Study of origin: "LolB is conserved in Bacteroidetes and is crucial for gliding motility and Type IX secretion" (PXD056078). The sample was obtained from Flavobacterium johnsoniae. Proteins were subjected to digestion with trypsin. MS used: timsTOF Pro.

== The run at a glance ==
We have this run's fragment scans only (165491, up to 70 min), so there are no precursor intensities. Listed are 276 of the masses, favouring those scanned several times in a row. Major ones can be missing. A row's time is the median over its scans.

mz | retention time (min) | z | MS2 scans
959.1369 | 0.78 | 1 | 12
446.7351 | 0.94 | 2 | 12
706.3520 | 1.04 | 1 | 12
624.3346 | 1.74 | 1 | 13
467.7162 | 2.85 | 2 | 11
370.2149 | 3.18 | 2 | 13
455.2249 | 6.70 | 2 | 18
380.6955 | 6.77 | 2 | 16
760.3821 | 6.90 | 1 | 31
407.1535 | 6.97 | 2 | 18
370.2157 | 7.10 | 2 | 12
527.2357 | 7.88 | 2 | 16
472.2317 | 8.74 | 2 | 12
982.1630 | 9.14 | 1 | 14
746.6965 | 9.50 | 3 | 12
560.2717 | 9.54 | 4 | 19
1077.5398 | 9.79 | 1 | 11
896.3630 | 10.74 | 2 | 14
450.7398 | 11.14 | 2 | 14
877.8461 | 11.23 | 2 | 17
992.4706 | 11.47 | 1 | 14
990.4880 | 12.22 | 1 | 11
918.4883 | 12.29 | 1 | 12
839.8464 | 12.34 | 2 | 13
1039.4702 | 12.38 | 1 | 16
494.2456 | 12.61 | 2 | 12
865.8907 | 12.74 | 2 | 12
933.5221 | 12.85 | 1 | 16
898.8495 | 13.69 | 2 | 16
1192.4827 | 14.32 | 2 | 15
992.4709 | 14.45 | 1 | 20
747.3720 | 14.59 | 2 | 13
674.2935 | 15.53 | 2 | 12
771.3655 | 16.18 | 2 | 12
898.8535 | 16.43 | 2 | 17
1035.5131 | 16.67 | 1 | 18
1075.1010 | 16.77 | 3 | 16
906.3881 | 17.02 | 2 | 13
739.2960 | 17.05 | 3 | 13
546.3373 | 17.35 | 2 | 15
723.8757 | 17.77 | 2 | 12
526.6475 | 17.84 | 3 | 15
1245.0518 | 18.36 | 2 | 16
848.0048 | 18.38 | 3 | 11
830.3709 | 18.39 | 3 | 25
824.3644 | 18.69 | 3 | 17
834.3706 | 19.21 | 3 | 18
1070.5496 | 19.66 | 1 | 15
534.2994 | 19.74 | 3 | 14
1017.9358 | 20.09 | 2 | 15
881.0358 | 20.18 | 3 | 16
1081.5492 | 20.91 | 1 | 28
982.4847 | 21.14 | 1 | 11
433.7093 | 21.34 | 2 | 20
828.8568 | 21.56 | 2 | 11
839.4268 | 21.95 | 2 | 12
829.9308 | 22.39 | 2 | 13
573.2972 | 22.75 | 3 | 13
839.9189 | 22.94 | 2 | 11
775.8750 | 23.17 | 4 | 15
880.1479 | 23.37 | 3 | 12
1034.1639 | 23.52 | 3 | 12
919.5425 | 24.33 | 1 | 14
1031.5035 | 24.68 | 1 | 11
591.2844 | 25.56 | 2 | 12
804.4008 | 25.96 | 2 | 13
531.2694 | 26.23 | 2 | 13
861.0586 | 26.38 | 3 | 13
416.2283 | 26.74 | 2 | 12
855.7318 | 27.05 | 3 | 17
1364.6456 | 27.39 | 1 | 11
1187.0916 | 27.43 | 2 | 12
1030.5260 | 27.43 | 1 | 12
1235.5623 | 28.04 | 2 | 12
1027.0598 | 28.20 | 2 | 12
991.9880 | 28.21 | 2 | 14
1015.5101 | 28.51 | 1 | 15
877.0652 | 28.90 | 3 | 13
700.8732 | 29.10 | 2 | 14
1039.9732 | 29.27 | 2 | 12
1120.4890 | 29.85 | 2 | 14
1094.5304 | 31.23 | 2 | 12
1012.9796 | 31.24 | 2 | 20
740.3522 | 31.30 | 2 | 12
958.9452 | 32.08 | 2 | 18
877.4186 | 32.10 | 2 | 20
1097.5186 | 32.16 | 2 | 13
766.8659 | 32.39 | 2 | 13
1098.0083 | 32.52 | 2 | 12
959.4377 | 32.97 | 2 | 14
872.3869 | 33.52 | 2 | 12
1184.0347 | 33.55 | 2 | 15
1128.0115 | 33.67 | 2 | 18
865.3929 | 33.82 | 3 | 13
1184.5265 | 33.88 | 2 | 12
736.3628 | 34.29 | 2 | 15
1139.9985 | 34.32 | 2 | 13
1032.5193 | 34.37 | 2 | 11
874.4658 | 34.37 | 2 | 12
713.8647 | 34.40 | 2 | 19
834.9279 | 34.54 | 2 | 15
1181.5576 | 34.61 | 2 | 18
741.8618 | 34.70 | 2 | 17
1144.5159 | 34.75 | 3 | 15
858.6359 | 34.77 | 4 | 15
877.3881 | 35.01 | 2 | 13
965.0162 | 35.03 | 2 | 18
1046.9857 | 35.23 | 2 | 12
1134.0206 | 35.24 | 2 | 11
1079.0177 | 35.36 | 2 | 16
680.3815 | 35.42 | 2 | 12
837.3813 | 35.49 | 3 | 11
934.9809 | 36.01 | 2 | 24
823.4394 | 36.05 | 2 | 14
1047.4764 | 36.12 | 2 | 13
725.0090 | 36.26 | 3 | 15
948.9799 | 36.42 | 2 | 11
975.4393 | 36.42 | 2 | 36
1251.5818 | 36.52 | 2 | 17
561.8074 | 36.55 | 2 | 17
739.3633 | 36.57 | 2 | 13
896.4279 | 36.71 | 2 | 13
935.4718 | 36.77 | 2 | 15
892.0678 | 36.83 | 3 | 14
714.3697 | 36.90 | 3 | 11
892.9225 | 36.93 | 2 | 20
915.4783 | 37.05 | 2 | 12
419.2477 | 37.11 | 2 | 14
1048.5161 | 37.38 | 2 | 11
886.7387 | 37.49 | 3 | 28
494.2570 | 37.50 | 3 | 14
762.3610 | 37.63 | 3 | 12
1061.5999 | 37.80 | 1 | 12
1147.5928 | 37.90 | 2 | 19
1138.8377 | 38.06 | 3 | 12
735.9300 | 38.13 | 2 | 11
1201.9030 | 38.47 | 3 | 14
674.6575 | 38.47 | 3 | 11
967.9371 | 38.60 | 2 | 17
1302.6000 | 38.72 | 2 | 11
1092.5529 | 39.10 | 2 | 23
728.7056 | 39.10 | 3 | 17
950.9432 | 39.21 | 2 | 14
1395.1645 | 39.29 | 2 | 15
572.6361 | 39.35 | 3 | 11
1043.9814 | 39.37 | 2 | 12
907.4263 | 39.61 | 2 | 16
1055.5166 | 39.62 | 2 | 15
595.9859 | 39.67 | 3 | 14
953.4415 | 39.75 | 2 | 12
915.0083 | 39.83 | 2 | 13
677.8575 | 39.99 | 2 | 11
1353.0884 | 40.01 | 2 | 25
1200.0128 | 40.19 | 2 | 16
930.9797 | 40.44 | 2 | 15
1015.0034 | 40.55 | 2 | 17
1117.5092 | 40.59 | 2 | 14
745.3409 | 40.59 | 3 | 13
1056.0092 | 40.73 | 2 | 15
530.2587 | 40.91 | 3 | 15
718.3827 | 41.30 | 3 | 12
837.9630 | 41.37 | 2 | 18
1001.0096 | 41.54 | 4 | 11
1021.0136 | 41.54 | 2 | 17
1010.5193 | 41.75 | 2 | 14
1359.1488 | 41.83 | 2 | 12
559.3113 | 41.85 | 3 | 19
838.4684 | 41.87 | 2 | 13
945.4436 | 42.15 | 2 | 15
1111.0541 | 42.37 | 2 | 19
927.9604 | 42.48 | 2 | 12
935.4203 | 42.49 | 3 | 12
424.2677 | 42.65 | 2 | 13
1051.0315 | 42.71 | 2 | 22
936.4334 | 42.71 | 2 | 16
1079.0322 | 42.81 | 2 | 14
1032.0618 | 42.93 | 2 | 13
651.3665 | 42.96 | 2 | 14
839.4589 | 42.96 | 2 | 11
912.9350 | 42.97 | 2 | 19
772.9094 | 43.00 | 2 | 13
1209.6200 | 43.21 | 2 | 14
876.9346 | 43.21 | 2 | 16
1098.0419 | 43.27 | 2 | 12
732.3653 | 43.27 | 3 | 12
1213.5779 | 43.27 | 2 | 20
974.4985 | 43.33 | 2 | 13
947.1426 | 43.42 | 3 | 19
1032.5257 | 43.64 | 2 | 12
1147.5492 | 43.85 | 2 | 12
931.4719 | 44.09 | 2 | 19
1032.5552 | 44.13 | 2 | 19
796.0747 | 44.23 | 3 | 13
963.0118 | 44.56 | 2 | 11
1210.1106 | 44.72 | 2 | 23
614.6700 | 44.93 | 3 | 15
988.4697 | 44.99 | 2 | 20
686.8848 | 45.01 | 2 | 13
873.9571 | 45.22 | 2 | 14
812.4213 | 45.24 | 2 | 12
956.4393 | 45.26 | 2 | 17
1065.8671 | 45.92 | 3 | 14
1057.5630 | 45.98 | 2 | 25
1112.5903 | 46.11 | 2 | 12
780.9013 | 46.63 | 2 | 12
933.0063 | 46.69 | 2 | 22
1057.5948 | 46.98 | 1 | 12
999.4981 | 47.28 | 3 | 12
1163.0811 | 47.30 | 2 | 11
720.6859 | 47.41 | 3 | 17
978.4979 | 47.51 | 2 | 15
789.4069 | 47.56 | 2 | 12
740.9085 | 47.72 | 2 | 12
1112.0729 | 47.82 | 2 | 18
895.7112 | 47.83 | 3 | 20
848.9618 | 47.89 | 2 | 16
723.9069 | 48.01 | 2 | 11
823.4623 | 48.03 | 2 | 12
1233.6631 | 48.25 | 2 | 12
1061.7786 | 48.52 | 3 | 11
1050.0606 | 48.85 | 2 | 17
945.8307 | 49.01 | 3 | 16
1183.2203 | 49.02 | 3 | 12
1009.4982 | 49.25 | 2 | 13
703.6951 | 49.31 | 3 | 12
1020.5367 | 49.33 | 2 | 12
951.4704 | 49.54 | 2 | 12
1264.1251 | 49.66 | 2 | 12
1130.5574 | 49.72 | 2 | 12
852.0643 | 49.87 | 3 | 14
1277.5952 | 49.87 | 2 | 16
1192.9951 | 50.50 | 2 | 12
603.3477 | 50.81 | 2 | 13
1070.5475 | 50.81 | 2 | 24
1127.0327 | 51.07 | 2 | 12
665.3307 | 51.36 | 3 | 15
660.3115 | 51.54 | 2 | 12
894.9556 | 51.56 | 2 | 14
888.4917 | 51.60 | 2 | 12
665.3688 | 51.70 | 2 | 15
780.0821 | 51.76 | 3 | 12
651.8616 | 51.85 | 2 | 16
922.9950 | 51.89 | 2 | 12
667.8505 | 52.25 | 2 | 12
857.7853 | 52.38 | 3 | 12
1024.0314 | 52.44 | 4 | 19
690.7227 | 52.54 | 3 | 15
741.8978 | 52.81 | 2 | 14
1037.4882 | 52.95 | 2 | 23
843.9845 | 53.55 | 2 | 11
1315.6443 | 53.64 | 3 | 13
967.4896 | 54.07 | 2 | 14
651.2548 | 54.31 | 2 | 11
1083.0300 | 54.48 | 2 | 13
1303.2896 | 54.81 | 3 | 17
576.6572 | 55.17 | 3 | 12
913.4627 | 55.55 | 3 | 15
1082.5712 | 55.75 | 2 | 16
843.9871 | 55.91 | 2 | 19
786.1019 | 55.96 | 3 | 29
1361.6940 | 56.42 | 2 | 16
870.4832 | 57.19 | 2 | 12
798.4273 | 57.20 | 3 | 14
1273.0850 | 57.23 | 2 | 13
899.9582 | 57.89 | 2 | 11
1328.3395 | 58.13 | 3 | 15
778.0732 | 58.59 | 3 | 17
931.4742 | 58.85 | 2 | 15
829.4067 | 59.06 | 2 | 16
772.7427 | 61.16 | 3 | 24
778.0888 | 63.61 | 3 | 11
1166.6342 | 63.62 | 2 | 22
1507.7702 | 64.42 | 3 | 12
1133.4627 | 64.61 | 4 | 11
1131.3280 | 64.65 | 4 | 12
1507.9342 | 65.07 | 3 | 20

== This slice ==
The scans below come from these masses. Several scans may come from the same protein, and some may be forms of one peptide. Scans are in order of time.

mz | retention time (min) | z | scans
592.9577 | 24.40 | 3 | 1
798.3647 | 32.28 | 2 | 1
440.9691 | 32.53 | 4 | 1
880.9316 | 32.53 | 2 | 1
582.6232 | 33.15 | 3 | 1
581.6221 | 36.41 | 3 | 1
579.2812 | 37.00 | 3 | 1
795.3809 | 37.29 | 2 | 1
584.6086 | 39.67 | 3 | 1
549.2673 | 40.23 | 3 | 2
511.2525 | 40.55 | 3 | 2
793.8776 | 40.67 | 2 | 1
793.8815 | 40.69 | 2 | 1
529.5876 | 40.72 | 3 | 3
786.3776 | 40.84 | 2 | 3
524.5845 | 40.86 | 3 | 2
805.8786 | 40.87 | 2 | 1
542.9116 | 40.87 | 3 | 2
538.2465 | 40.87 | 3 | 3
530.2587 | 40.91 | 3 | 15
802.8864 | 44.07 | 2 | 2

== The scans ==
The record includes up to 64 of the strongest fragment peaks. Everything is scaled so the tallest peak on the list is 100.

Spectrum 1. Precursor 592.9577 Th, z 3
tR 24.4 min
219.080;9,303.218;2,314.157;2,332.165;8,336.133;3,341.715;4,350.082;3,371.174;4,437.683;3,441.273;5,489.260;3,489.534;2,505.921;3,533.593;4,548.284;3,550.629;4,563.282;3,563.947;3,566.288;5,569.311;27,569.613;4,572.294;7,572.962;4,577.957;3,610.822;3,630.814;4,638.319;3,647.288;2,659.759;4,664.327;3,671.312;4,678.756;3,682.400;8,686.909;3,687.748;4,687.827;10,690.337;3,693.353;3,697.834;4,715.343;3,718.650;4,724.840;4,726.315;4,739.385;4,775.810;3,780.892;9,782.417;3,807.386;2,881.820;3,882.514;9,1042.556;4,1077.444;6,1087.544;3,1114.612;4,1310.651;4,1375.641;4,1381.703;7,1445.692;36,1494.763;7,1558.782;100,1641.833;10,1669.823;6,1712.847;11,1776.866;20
Interpreted peaks: {"303.218": "y2 +KR", "569.311": "y4 +EH", "682.400": "y5 +I", "882.514": "y7 +SL", "1042.556": "y8 +C(cam)", "630.814": "y10²⁺ +M(ox)A", "687.827": "y11²⁺ +N", "1445.692": "y12 +A", "1558.782": "y13 +L", "219.080": "b2 +AM(ox)", "332.165": "b3 +L", "548.284": "y9-H2O²⁺", "1381.703": "y12-CH4SO", "314.157": "b3-H2O", "1077.444": "b10-H2O", "1776.866": "prec"}
Possible peptides:
  AM(ox)LANM(ox)AC(cam)SLIEHKR (prob. 99%)
Protein: Large ribosomal subunit protein bL17 (rplQ, A5FN14)

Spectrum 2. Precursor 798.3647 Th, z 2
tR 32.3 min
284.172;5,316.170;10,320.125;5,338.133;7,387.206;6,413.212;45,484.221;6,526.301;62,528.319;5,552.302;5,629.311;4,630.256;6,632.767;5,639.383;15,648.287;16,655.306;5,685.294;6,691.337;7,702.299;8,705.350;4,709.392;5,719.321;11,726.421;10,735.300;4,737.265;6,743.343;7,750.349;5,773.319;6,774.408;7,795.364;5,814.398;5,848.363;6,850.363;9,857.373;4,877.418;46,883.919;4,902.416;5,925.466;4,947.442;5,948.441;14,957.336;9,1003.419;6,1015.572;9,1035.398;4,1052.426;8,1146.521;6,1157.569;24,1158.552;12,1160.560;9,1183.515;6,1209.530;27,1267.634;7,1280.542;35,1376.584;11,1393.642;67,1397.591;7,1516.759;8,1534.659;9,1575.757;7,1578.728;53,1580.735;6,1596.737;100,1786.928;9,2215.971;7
Interpreted peaks: {"284.172": "y2 +HK", "413.212": "y3 +E", "526.301": "y4 +I", "639.383": "y5 +L", "726.421": "y6 +S", "877.418": "y7 +C(triox)", "948.441": "y8 +A", "1209.530": "y10 +NM(ox)", "1280.542": "y11 +A", "1393.642": "y12 +L", "316.170": "b3 +AML", "387.206": "b4 +A", "648.287": "b6 +NM(ox)", "719.321": "b7 +A", "957.336": "b9 +C(triox)S", "1183.515": "b11 +LI", "709.392": "y6-NH3", "484.221": "b5-NH3", "702.299": "b7-NH3", "1052.426": "b10-H2O"}
Possible peptides:
  AMLANM(ox)AC(triox)SLIEHK (prob. 90%)
Protein: Large ribosomal subunit protein bL17 (rplQ, A5FN14)

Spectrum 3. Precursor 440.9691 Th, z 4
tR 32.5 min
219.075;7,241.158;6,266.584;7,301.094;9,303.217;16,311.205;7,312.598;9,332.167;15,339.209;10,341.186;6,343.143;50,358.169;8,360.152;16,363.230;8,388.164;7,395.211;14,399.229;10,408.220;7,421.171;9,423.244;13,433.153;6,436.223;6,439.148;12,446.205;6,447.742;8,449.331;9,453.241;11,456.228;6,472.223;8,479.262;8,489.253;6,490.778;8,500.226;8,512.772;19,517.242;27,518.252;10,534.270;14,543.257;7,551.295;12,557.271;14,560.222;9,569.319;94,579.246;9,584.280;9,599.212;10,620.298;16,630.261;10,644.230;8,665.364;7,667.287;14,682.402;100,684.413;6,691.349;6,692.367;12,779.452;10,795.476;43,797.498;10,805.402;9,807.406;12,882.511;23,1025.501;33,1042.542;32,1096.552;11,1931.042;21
Against scan 1, the neutral mass is about 16.00 Da lighter. Shared peaks include scan 1's b3, y2, y4, y5, y7 and y8.
Interpreted peaks: {"303.217": "y2 +KR", "569.319": "y4 +EH", "682.402": "y5 +I", "795.476": "y6 +L", "882.511": "y7 +S", "1042.542": "y8 +C(cam)", "332.167": "b3 +AM(ox)L", "517.242": "b5 +AN", "423.244": "y3-NH3", "551.295": "y4-H2O", "665.364": "y5-NH3", "1025.501": "y8-NH3", "512.772": "y8-H2O²⁺", "1096.552": "y9-NH3", "500.226": "b5-NH3", "388.164": "ANMA internal", "446.205": "M(ox)LAN internal"}
Possible peptides:
  AM(ox)LANMAC(cam)SLIEHKR (prob. 98%)
Protein: Large ribosomal subunit protein bL17 (rplQ, A5FN14)

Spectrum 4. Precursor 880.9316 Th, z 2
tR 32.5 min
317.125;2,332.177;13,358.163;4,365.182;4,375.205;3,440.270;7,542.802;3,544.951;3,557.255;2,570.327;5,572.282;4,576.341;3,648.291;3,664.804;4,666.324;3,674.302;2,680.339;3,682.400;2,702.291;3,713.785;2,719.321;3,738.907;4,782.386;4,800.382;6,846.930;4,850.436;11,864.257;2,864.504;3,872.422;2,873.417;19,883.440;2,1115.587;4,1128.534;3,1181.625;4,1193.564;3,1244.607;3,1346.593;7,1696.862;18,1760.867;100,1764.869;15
Interpreted peaks: {"440.270": "y3 +HKR", "682.400": "y5 +IE", "1244.607": "y10", "648.291": "b6", "719.321": "b7 +A", "864.504": "y7-H2O", "702.291": "b7-NH3", "872.422": "prec-NH3²⁺", "1760.867": "prec"}
Possible peptides:
  AM(ox)LANMAC(cam)SLIEHKR (prob. 55%)
  AMLANM(ox)AC(cam)SLIEHKR (prob. 35%)
The peaks do not settle the modification site.
Protein: Large ribosomal subunit protein bL17 (rplQ, A5FN14)

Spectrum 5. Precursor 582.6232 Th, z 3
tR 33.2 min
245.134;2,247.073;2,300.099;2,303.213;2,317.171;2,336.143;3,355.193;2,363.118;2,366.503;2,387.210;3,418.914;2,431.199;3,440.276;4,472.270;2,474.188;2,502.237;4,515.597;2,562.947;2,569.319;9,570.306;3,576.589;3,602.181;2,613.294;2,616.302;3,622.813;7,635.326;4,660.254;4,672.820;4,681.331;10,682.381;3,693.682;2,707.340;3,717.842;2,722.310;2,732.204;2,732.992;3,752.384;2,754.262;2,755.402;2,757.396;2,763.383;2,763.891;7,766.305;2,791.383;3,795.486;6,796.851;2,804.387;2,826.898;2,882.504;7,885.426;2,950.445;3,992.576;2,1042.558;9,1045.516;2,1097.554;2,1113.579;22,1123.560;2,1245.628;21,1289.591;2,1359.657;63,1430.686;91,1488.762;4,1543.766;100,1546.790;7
Compared with scan 3, the neutral mass is about 15.00 Da lighter. Recurring here: that scan's y2, y4, y6, y7 and y8. Moved by the same mass: that scan's b5 to 502.237.
Interpreted peaks: {"303.213": "y2 +KR", "440.276": "y3 +H", "569.319": "y4 +E", "795.486": "y6 +LI", "882.504": "y7 +S", "1042.558": "y8 +C(cam)", "1113.579": "y9 +A", "622.813": "y10²⁺ +M", "1359.657": "y11 +N(deam)", "1430.686": "y12 +A", "1543.766": "y13 +L", "387.210": "b4", "502.237": "b5 +N(deam)", "707.340": "y12-NH3²⁺", "763.383": "y13-H2O²⁺", "763.891": "y13-NH3²⁺", "245.134": "ML internal", "247.073": "N(deam)M internal", "363.118": "MAC(cam) internal", "431.199": "MLAN(deam) internal"}
Possible peptides:
  AMLAN(deam)MAC(cam)SLIEHKR (prob. 99%)
Protein: Large ribosomal subunit protein bL17 (rplQ, A5FN14)

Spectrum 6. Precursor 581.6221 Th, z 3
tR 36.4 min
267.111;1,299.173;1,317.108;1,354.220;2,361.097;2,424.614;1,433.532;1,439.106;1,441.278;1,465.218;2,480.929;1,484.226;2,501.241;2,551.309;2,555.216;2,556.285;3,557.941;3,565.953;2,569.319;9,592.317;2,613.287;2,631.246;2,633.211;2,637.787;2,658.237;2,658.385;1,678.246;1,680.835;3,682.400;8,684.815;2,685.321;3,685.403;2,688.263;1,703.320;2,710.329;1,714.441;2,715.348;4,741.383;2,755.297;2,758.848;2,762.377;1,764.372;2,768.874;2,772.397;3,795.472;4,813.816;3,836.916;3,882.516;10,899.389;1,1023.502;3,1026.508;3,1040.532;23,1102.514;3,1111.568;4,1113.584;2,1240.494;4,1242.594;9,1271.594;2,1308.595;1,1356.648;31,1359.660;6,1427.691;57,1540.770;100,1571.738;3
Against scan 5, this peptide measures about 3.00 Da lighter. Moved by the same mass: that scan's y11 to 1356.648, y12 to 1427.691, y13 to 1540.770.
Interpreted peaks: {"1040.532": "y8", "1111.568": "y9 +A", "556.285": "y9²⁺", "1242.594": "y10 +M", "1356.648": "y11 +N", "1427.691": "y12 +A", "1540.770": "y13 +L", "557.941": "y14³⁺ +M", "501.241": "b5", "703.320": "b7 +MA", "1023.502": "y8-NH3", "613.287": "y10-NH3²⁺", "762.377": "y13-NH3²⁺", "484.226": "b5-NH3", "685.321": "b7-H2O", "299.173": "LAN internal"}
Possible peptides:
  AMLANMAC(cam)S(-h2o)LIEH(ox)KR (prob. 85%)
Protein: Large ribosomal subunit protein bL17 (rplQ, A5FN14)

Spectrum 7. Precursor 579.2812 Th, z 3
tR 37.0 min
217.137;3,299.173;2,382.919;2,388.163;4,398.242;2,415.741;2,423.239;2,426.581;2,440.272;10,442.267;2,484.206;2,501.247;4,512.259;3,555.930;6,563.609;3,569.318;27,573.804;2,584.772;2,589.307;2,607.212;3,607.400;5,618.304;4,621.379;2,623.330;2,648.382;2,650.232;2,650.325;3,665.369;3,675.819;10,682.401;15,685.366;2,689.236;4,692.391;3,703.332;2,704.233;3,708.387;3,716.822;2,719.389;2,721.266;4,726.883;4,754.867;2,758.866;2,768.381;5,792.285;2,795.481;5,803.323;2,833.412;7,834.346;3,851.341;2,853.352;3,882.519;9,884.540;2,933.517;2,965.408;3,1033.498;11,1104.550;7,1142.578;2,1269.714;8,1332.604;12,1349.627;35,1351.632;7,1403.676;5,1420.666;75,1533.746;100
Compared with scan 5, this peptide measures about 10.03 Da lighter. Recurring here: scan 5's y3, y4, y6 and y7. Moved by the same mass: scan 5's y11 to 1349.627, y12 to 1420.666, y13 to 1533.746.
Interpreted peaks: {"440.272": "y3 +HKR", "569.318": "y4 +E", "682.401": "y5 +I", "795.481": "y6 +L", "398.242": "y6²⁺", "882.519": "y7 +S", "1033.498": "y8 +C(triox)", "1104.550": "y9 +A", "618.304": "y10²⁺ +M", "1349.627": "y11 +N", "1420.666": "y12 +A", "1533.746": "y13 +L", "501.247": "b5", "703.332": "b7 +MA", "423.239": "y3-NH3", "665.369": "y5-NH3", "1332.604": "y11-NH3", "758.866": "y13-NH3²⁺", "299.173": "LAN internal", "388.163": "ANMA internal"}
Possible peptides:
  AMLANMAC(triox)SLIEHKR (prob. 90%)
Protein: Large ribosomal subunit protein bL17 (rplQ, A5FN14)

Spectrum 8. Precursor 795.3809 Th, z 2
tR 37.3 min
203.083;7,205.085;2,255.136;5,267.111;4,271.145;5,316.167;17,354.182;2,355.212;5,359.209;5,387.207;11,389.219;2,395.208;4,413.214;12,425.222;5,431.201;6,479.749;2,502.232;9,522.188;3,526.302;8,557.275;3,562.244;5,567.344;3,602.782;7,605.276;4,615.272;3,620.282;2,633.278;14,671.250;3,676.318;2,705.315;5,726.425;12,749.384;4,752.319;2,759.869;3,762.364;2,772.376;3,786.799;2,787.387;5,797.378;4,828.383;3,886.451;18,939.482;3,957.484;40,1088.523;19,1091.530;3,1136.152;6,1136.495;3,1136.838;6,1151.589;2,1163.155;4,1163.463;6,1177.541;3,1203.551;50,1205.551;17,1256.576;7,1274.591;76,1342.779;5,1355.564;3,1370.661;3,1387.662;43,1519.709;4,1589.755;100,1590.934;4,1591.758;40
Relative to scan 5, this peptide measures about 156.10 Da lighter. Shared peaks include that scan's b4 and b5. Moved by the same mass: that scan's y4 to 413.214 (y3 here), y8 to 886.451 (y7 here), y9 to 957.484 (y8 here), y11 to 1203.551 (y10 here), y12 to 1274.591 (y11 here).
Interpreted peaks: {"413.214": "y3 +EHK", "526.302": "y4 +I", "726.425": "y6 +SL", "886.451": "y7 +C(cam)", "957.484": "y8 +A", "1088.523": "y9 +M", "1203.551": "y10 +N(deam)", "1274.591": "y11 +A", "1387.662": "y12 +L", "759.869": "y13²⁺ +M", "203.083": "b2 +AM", "316.167": "b3 +L", "387.207": "b4 +A", "502.232": "b5 +N(deam)", "633.278": "b6 +M", "1177.541": "b11", "395.208": "y3-H2O", "939.482": "y8-H2O", "1256.576": "y11-H2O", "1370.661": "y12-NH3", "615.272": "b6-H2O", "359.209": "a4", "605.276": "a6", "1589.755": "prec", "267.111": "EH internal"}
Possible peptides:
  AMLAN(deam)MAC(cam)SLIEHK (prob. 99%)
Protein: Large ribosomal subunit protein bL17 (rplQ, A5FN14)

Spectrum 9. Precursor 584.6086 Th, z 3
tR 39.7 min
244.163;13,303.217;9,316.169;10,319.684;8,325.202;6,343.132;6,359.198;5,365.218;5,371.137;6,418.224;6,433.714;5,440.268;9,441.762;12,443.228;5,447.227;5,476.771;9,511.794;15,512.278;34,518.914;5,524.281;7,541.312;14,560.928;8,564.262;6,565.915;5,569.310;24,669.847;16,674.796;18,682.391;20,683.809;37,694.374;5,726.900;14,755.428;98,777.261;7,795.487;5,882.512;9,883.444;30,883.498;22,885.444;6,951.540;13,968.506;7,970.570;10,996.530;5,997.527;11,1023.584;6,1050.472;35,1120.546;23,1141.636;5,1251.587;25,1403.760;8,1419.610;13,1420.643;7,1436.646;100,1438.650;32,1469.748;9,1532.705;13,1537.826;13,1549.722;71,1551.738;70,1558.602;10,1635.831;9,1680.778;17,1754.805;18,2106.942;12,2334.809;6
Compared with scan 3, this peptide measures about 9.04 Da lighter. The peaks in common include scan 3's y2, y4, y5, y6 and y7.
Interpreted peaks: {"303.217": "y2 +KR", "440.268": "y3 +H", "569.310": "y4 +E", "682.391": "y5 +I", "795.487": "y6 +L", "882.512": "y7 +S", "441.762": "y7²⁺", "1251.587": "y10 +M(ox)AC(triox)", "1436.646": "y12 +AN", "1549.722": "y13 +L", "1680.778": "y14 +M", "560.928": "y14³⁺", "316.169": "b3 +AML", "674.796": "y11-NH3²⁺", "1419.610": "y12-NH3", "1532.705": "y13-NH3"}
Possible peptides:
  AMLANM(ox)AC(triox)SLIEHKR (prob. 80%)
Protein: Large ribosomal subunit protein bL17 (rplQ, A5FN14), if the peptide is right

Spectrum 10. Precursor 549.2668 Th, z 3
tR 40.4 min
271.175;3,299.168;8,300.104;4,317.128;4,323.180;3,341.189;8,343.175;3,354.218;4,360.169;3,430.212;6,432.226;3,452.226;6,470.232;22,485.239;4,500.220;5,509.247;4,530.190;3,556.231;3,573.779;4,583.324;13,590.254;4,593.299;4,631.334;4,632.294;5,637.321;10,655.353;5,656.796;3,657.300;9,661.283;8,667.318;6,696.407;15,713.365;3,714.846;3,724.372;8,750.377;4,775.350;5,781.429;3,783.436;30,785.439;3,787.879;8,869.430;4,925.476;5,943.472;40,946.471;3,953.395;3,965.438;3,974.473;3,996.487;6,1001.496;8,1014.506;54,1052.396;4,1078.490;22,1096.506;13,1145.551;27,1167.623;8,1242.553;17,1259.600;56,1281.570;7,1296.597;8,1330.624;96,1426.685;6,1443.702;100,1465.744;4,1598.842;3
Compared with scan 8, the neutral mass is about 56.03 Da heavier. Moved by the same mass, divided by the ion's charge: that scan's y10 to 1259.600, y11 to 1330.624, y12 to 1443.702, y13²⁺ to 787.879.
Interpreted peaks: {"341.189": "y2 +H(cam)K", "470.232": "y3 +E", "583.324": "y4 +I", "696.407": "y5 +L", "783.436": "y6 +S", "943.472": "y7 +C(cam)", "1014.506": "y8 +A", "1145.551": "y9 +M", "1259.600": "y10 +N", "1330.624": "y11 +A", "1443.702": "y12 +L", "787.879": "y13²⁺ +M", "632.294": "b6", "452.226": "y3-H2O", "996.487": "y8-H2O", "1242.553": "y10-NH3", "657.300": "y11-NH3²⁺", "1426.685": "y12-NH3", "713.365": "y12-H2O²⁺", "317.128": "ANM internal", "430.212": "MLAN internal"}
Possible peptides:
  AMLANMAC(cam)SLIEH(cam)K (prob. 65%)
  AMLANMAC(cam)SLIEHK(cam) (prob. 5%)
The peaks do not settle the modification site.
Protein: Large ribosomal subunit protein bL17 (rplQ, A5FN14), if the peptide is right

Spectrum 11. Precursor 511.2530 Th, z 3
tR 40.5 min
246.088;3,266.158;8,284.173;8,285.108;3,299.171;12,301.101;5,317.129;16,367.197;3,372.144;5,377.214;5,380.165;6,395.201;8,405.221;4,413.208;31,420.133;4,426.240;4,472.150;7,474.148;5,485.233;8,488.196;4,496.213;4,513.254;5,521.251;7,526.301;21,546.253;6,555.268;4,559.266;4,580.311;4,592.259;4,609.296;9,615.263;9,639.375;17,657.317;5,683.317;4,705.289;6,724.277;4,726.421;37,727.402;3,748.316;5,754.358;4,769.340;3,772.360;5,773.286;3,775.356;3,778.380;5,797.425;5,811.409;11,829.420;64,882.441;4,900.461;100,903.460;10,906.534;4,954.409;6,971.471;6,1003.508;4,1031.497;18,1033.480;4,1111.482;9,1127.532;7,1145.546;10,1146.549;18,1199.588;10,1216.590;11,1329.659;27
Against scan 8, the neutral mass is about 58.01 Da lighter. Recurring here: that scan's y3, y4 and y6. Moved by the same mass: scan 8's y10 to 1145.546, y11 to 1216.590, y12 to 1329.659.
Interpreted peaks: {"284.173": "y2 +HK", "413.208": "y3 +E", "526.301": "y4 +I", "639.375": "y5 +L", "726.421": "y6 +S", "829.420": "y7 +C", "900.461": "y8 +A", "1031.497": "y9 +M", "1145.546": "y10 +N", "1216.590": "y11 +A", "1329.659": "y12 +L", "395.201": "y3-H2O", "811.409": "y7-H2O", "882.441": "y8-H2O", "1127.532": "y10-H2O", "615.263": "b6-NH3", "299.171": "LAN internal", "317.129": "ANM internal"}
Possible peptides:
  AMLANMACSLIEHK (prob. 99%)
Protein: Large ribosomal subunit protein bL17 (rplQ, A5FN14)

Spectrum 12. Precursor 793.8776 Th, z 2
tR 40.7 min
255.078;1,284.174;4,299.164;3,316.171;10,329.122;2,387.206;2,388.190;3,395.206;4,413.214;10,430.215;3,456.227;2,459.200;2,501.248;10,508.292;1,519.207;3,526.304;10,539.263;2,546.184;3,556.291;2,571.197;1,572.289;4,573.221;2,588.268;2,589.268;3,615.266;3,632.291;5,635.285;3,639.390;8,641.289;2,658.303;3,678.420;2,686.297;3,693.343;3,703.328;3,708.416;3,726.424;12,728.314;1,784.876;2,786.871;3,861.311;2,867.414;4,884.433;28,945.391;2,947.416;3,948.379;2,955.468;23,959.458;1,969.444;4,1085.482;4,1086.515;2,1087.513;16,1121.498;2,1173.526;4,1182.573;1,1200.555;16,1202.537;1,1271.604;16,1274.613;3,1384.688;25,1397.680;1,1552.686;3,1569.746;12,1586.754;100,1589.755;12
Against scan 6, the neutral mass is about 156.10 Da lighter. Shared peaks include scan 6's b5. Moved by the same mass: scan 6's y11 to 1200.555 (y10 here), y12 to 1271.604 (y11 here), y13 to 1384.688 (y12 here).
Interpreted peaks: {"284.174": "y2 +HK", "413.214": "y3 +E", "526.304": "y4 +I", "639.390": "y5 +L", "708.416": "y6 +S(-h2o)", "1086.515": "y9 +M(ox)AC(cam)", "1200.555": "y10 +N", "1271.604": "y11 +A", "1384.688": "y12 +L", "316.171": "b3 +AML", "387.206": "b4 +A", "501.248": "b5 +N", "948.379": "b9", "395.206": "y3-H2O", "508.292": "y4-H2O", "784.876": "prec-H2O²⁺", "1586.754": "prec", "430.215": "MLAN internal"}
Possible peptides:
  AMLANM(ox)AC(cam)S(-h2o)LIEHK (prob. 75%)
Protein: Large ribosomal subunit protein bL17 (rplQ, A5FN14), if the peptide is right

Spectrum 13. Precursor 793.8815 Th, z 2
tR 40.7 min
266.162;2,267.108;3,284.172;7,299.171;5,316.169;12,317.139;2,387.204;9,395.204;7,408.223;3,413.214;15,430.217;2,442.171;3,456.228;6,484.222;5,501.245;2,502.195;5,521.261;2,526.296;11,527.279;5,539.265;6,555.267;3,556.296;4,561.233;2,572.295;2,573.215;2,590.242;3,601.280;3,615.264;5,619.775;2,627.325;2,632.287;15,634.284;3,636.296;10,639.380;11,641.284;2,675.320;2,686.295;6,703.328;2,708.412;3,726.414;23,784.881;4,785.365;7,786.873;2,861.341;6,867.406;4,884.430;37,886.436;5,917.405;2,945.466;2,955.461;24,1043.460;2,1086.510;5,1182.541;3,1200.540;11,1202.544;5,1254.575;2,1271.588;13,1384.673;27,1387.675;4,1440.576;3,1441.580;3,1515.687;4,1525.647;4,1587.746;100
Interpreted peaks: no assignments
Possible peptides: unassigned

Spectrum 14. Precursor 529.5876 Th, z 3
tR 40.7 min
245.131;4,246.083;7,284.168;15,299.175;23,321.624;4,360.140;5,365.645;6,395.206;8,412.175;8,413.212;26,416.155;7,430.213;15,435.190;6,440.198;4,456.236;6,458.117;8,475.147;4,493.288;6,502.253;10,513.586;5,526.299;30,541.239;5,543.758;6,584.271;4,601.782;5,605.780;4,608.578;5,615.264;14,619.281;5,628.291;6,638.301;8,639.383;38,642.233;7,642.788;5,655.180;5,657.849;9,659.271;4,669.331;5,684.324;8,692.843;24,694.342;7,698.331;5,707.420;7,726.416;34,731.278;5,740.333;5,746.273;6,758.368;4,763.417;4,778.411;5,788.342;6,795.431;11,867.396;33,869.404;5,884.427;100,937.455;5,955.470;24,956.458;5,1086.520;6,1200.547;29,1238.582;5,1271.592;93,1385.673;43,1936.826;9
Interpreted peaks: {"284.168": "y2 +HK", "413.212": "y3 +E", "526.299": "y4 +I", "639.383": "y5 +L", "1086.520": "y9", "543.758": "y9²⁺", "1200.547": "y10 +N", "1271.592": "y11 +A", "692.843": "y12²⁺ +L", "758.368": "y13²⁺ +M", "395.206": "y3-H2O", "684.324": "y12-NH3²⁺", "430.213": "MLAN internal"}
Possible peptides:
  AMLANM(ox)AC(cam)S(-h2o)LIEHK (prob. 30%)
Protein: Large ribosomal subunit protein bL17 (rplQ, A5FN14), if the peptide is right

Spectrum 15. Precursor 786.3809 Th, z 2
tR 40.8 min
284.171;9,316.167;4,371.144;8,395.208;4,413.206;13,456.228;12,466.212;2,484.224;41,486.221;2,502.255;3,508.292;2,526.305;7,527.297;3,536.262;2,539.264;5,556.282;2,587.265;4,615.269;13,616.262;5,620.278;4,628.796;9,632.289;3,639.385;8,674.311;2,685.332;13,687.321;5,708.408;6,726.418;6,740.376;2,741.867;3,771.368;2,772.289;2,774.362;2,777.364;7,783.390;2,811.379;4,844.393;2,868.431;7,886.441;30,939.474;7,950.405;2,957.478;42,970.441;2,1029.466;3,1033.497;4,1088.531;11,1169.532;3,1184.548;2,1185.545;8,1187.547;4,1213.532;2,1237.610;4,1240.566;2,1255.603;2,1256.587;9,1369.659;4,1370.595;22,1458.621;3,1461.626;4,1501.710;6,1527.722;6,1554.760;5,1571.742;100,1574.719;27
Relative to scan 11, the neutral mass is about 40.01 Da heavier. Recurring here: scan 11's y2, y4, y5 and y6. Shifted by that mass: scan 11's y10 to 1185.545, y11 to 1256.587, y12 to 1369.659.
Interpreted peaks: {"284.171": "y2 +HK", "526.305": "y4 +IE", "639.385": "y5 +L", "726.418": "y6 +S", "886.441": "y7 +C(cam)", "957.478": "y8 +A", "1088.531": "y9 +M", "1185.545": "y10 +N(-nh3)", "1256.587": "y11 +A", "628.796": "y11²⁺", "1369.659": "y12 +L", "685.332": "y12²⁺", "316.167": "b3 +AML", "484.224": "b5 +AN(-nh3)", "615.269": "b6 +M", "395.208": "y3-H2O", "508.292": "y4-H2O", "708.408": "y6-H2O", "868.431": "y7-H2O", "939.474": "y8-H2O", "536.262": "y9-NH3²⁺", "620.278": "y11-NH3²⁺", "466.212": "b5-H2O", "456.228": "a5", "777.364": "prec-H2O²⁺", "1571.742": "prec"}
Possible peptides:
  AMLAN(-nh3)MAC(cam)SLIEHK (prob. 75%)
Protein: Large ribosomal subunit protein bL17 (rplQ, A5FN14), if the peptide is right

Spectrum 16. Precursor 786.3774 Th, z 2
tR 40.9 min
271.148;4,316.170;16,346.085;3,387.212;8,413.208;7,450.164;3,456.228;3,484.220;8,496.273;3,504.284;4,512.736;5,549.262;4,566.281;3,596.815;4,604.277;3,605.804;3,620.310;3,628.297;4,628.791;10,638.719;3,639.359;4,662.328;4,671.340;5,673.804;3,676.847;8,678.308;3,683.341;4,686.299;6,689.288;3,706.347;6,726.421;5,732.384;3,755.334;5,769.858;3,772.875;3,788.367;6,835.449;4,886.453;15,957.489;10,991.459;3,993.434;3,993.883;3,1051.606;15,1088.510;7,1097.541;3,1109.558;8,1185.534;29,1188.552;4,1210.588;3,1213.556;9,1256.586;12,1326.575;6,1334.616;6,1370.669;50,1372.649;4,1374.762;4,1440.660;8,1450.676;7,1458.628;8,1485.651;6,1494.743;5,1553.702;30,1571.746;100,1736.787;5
Against scan 11, the neutral mass is about 40.00 Da heavier. The peaks in common include scan 11's y3 and y6. Moved by the same mass: that scan's y10 to 1185.534, y11 to 1256.586.
Interpreted peaks: {"413.208": "y3 +EHK", "726.421": "y6 +SLI", "886.453": "y7 +C(cam)", "957.489": "y8 +A", "1088.510": "y9 +M", "1185.534": "y10 +N(-nh3)", "1256.586": "y11 +A", "628.791": "y11²⁺", "316.170": "b3 +AML", "387.212": "b4 +A", "484.220": "b5 +N(-nh3)", "686.299": "b7 +MA", "456.228": "a5", "1571.746": "prec"}
Possible peptides:
  AMLAN(-nh3)MAC(cam)SLIEHK (prob. 90%)
Protein: Large ribosomal subunit protein bL17 (rplQ, A5FN14)

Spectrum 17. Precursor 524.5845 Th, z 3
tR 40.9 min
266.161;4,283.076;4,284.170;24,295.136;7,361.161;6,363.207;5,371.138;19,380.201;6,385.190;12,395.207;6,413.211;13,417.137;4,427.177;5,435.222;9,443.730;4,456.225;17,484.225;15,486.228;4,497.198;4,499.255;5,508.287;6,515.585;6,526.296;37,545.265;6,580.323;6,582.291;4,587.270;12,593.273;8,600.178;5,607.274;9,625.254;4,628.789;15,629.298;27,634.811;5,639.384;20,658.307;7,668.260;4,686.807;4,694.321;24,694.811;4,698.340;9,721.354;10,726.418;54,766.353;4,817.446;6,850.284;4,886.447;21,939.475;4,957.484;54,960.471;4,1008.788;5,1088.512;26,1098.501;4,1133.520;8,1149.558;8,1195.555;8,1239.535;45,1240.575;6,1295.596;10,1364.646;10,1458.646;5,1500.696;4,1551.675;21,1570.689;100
Same neutral mass as scan 16, in a different charge state and at about the same time. Recurring here: scan 16's b5, y3, y6, y7, y8, y9 and y11²⁺.
Interpreted peaks: {"284.170": "y2 +HK", "413.211": "y3 +E", "526.296": "y4 +I", "639.384": "y5 +L", "726.418": "y6 +S", "886.447": "y7 +C(cam)", "443.730": "y7²⁺", "957.484": "y8 +A", "1088.512": "y9 +M", "593.273": "y10²⁺ +N(-nh3)", "628.789": "y11²⁺ +A", "1500.696": "y13 +ML", "484.225": "b5", "266.161": "y2-H2O", "395.207": "y3-H2O", "508.287": "y4-H2O", "939.475": "y8-H2O", "1239.535": "y11-NH3", "456.225": "a5", "371.138": "AN(-nh3)MA internal"}
Possible peptides:
  AMLAN(-nh3)MAC(cam)SLIEHK (prob. 75%)
Protein: Large ribosomal subunit protein bL17 (rplQ, A5FN14), if the peptide is right

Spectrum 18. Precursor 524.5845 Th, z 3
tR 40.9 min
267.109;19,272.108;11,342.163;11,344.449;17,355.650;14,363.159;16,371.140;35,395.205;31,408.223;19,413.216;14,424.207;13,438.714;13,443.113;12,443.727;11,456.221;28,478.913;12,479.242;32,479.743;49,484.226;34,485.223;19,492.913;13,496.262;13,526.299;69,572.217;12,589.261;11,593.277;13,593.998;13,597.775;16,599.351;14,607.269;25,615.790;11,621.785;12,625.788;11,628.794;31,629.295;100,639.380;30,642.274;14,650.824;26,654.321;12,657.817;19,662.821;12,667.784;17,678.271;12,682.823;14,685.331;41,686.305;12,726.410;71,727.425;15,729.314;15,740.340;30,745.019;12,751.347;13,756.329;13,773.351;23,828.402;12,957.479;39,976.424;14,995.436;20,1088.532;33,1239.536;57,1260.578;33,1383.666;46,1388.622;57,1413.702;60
The same neutral mass as scan 16, at another charge and at about the same time. The peaks in common include scan 16's b5, b7, y3, y6, y8, y9 and y11²⁺.
Interpreted peaks: {"413.216": "y3 +EHK", "526.299": "y4 +I", "639.380": "y5 +L", "726.410": "y6 +S", "443.727": "y7²⁺ +C(cam)", "957.479": "y8 +A", "479.242": "y8²⁺", "1088.532": "y9 +M", "593.277": "y10²⁺ +N(-nh3)", "628.794": "y11²⁺ +A", "685.331": "y12²⁺ +L", "484.226": "b5", "686.305": "b7 +MA", "395.205": "y3-H2O", "1239.536": "y11-NH3", "371.140": "AN(-nh3)MA internal"}
Possible peptides:
  AMLAN(-nh3)MAC(cam)SLIEHK (prob. 75%)
Protein: Large ribosomal subunit protein bL17 (rplQ, A5FN14), if the peptide is right

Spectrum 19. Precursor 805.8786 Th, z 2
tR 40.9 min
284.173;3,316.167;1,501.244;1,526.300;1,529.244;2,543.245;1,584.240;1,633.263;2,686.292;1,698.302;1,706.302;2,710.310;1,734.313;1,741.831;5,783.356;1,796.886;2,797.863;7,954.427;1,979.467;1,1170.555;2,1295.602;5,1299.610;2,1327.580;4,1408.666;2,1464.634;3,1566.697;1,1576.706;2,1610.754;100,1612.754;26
Interpreted peaks: {"284.173": "y2 +HK", "979.467": "y8", "1295.602": "y11 +ANM", "1408.666": "y12 +L", "316.167": "b3 +AML", "501.244": "b5 +AN", "1327.580": "b12", "1464.634": "b13 +H", "686.292": "b7-NH3", "796.886": "prec-H2O²⁺", "1610.754": "prec"}
Possible peptides:
  AMLANMAC(cam)SLIEHK, carrying a sodium ion in place of a proton (+21.982 Da) at an undetermined site (prob. 40%)
Protein: Large ribosomal subunit protein bL17 (rplQ, A5FN14), if the peptide is right

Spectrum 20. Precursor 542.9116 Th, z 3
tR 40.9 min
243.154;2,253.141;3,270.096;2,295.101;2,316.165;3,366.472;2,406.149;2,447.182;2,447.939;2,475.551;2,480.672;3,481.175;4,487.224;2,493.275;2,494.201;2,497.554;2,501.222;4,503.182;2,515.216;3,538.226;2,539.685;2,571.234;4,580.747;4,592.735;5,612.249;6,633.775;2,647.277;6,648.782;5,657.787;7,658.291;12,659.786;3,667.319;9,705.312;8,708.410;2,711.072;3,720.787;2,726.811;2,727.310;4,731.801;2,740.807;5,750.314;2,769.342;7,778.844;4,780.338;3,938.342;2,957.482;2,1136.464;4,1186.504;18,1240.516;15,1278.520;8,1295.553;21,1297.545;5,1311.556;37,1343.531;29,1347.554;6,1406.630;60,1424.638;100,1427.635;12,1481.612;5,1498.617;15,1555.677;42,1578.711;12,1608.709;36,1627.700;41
Interpreted peaks: no assignments
Possible peptides: no reliable match

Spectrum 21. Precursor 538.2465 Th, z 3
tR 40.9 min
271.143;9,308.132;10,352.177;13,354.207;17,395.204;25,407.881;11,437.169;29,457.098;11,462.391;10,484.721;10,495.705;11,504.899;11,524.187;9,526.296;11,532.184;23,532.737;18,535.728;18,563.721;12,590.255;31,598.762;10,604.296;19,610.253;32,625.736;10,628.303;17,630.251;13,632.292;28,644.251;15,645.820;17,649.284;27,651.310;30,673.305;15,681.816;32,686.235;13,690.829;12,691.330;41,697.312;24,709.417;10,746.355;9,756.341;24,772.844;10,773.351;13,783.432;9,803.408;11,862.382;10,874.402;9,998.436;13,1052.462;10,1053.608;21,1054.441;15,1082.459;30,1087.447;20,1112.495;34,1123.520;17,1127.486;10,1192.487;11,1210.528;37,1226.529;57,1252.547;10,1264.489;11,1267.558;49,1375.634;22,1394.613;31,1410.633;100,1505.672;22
Interpreted peaks: {"437.169": "y3 +E(al)HK", "1112.495": "y9", "1226.529": "y10 +N", "649.284": "y11²⁺ +A", "1410.633": "y12 +L", "632.292": "b6", "697.312": "y12-NH3²⁺", "604.296": "a6"}
Possible peptides:
  AMLANMAC(cam)SLIEHK, carrying an aluminium ion in place of three protons (+23.958 Da) at an undetermined site (prob. 35%)
Protein: Large ribosomal subunit protein bL17 (rplQ, A5FN14), if the peptide is right

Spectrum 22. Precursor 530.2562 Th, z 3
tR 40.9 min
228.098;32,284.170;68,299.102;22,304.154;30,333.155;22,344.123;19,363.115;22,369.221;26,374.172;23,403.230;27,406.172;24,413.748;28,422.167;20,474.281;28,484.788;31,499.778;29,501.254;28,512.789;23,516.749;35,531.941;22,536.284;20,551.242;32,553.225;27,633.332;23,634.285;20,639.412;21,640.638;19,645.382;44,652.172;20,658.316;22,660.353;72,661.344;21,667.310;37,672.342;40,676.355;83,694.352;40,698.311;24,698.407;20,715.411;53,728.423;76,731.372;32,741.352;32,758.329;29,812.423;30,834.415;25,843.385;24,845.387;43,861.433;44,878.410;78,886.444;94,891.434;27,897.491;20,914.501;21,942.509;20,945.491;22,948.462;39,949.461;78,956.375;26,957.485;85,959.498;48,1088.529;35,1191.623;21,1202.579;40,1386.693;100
Against scan 11, this peptide measures about 57.01 Da heavier. Recurring here: that scan's y2. Shifted by that mass: that scan's y7 to 886.444, y8 to 957.485, y9 to 1088.529, y10 to 1202.579, y12 to 1386.693.
Interpreted peaks: {"284.170": "y2 +HK", "886.444": "y7", "957.485": "y8 +A", "1088.529": "y9 +M", "1202.579": "y10 +N", "1386.693": "y12 +LA", "501.254": "b5"}
Possible peptides:
  AMLANMAC(cam)SLIEHK (prob. 90%)
Protein: Large ribosomal subunit protein bL17 (rplQ, A5FN14)

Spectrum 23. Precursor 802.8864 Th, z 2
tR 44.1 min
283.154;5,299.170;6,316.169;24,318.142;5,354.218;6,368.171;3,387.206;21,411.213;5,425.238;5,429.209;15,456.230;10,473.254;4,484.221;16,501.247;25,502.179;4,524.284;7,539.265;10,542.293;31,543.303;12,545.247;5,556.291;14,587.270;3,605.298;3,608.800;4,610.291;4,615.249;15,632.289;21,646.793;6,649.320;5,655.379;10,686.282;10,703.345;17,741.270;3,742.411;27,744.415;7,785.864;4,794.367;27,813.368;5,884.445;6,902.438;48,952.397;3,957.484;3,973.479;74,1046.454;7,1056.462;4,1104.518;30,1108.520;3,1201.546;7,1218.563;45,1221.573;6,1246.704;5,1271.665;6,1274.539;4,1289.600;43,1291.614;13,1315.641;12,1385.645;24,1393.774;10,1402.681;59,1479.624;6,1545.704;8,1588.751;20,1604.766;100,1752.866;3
Relative to scan 2, the neutral mass is about 9.04 Da heavier. Shared peaks include that scan's b3 and b4. Moved by the same mass: scan 2's y10 to 1218.563, y11 to 1289.600, y12 to 1402.681.
Interpreted peaks: {"429.209": "y3 +EH(ox)K", "542.293": "y4 +I", "655.379": "y5 +L", "742.411": "y6 +S", "902.438": "y7 +C(cam)", "973.479": "y8 +A", "1104.518": "y9 +M", "1218.563": "y10 +N", "1289.600": "y11 +A", "1402.681": "y12 +L", "316.169": "b3 +AML", "387.206": "b4 +A", "501.247": "b5 +N", "632.289": "b6 +M", "524.284": "y4-H2O", "1385.645": "y12-NH3", "484.221": "b5-NH3", "1046.454": "b10-NH3", "473.254": "a5", "794.367": "prec-NH3²⁺", "1604.766": "prec", "299.170": "LAN internal"}
Possible peptides:
  AMLANMAC(cam)SLIEH(ox)K (prob. 99%)
Protein: Large ribosomal subunit protein bL17 (rplQ, A5FN14)

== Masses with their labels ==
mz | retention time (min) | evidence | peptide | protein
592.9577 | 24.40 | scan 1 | AM(ox)LANM(ox)AC(cam)SLIEHKR | rplQ
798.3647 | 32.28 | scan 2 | AMLANM(ox)AC(triox)SLIEHK | rplQ
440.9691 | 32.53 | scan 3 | AM(ox)LANMAC(cam)SLIEHKR | rplQ
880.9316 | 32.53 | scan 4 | AM(ox)LANMAC(cam)SLIEHKR (site uncertain) | rplQ
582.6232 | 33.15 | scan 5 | AMLAN(deam)MAC(cam)SLIEHKR | rplQ
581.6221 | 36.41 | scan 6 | AMLANMAC(cam)S(-h2o)LIEH(ox)KR | rplQ
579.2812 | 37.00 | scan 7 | AMLANMAC(triox)SLIEHKR | rplQ
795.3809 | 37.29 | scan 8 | AMLAN(deam)MAC(cam)SLIEHK | rplQ
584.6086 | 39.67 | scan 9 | AMLANM(ox)AC(triox)SLIEHKR (uncertain) | rplQ, if the peptide is right
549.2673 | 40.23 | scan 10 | AMLANMAC(cam)SLIEH(cam)K (uncertain) | rplQ, if the peptide is right
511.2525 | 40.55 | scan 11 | AMLANMACSLIEHK | rplQ
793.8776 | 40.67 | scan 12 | AMLANM(ox)AC(cam)S(-h2o)LIEHK (uncertain) | rplQ, if the peptide is right
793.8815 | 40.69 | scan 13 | unknown | -
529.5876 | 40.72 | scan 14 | AMLANM(ox)AC(cam)S(-h2o)LIEHK (only a guess) | rplQ, if the peptide is right
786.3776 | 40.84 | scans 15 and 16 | AMLAN(-nh3)MAC(cam)SLIEHK | rplQ
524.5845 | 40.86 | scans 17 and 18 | AMLAN(-nh3)MAC(cam)SLIEHK (uncertain) | rplQ, if the peptide is right
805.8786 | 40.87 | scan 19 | AMLANMAC(cam)SLIEHK with a sodium ion in place of a proton (+21.982 Da) (unlocalised) (only a guess) | rplQ, if the peptide is right
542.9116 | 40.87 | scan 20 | unknown | -
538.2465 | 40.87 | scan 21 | AMLANMAC(cam)SLIEHK plus an aluminium ion in place of three protons (+23.958 Da), site not determined (only a guess) | rplQ, if the peptide is right
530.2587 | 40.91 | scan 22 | AMLANMAC(cam)SLIEHK | rplQ
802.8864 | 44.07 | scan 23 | AMLANMAC(cam)SLIEH(ox)K | rplQ

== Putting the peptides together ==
- Scans 1, 2, 3, 4, 5, 6, 7, 8, 11, 16, 22 and 23: 2 peptides of Large ribosomal subunit protein bL17 (rplQ, A5FN14). These scans cover residues 19-33 of its 163 residues. Scans 9, 10, 12, 14, 15, 17, 18, 19 and 21 may belong here too.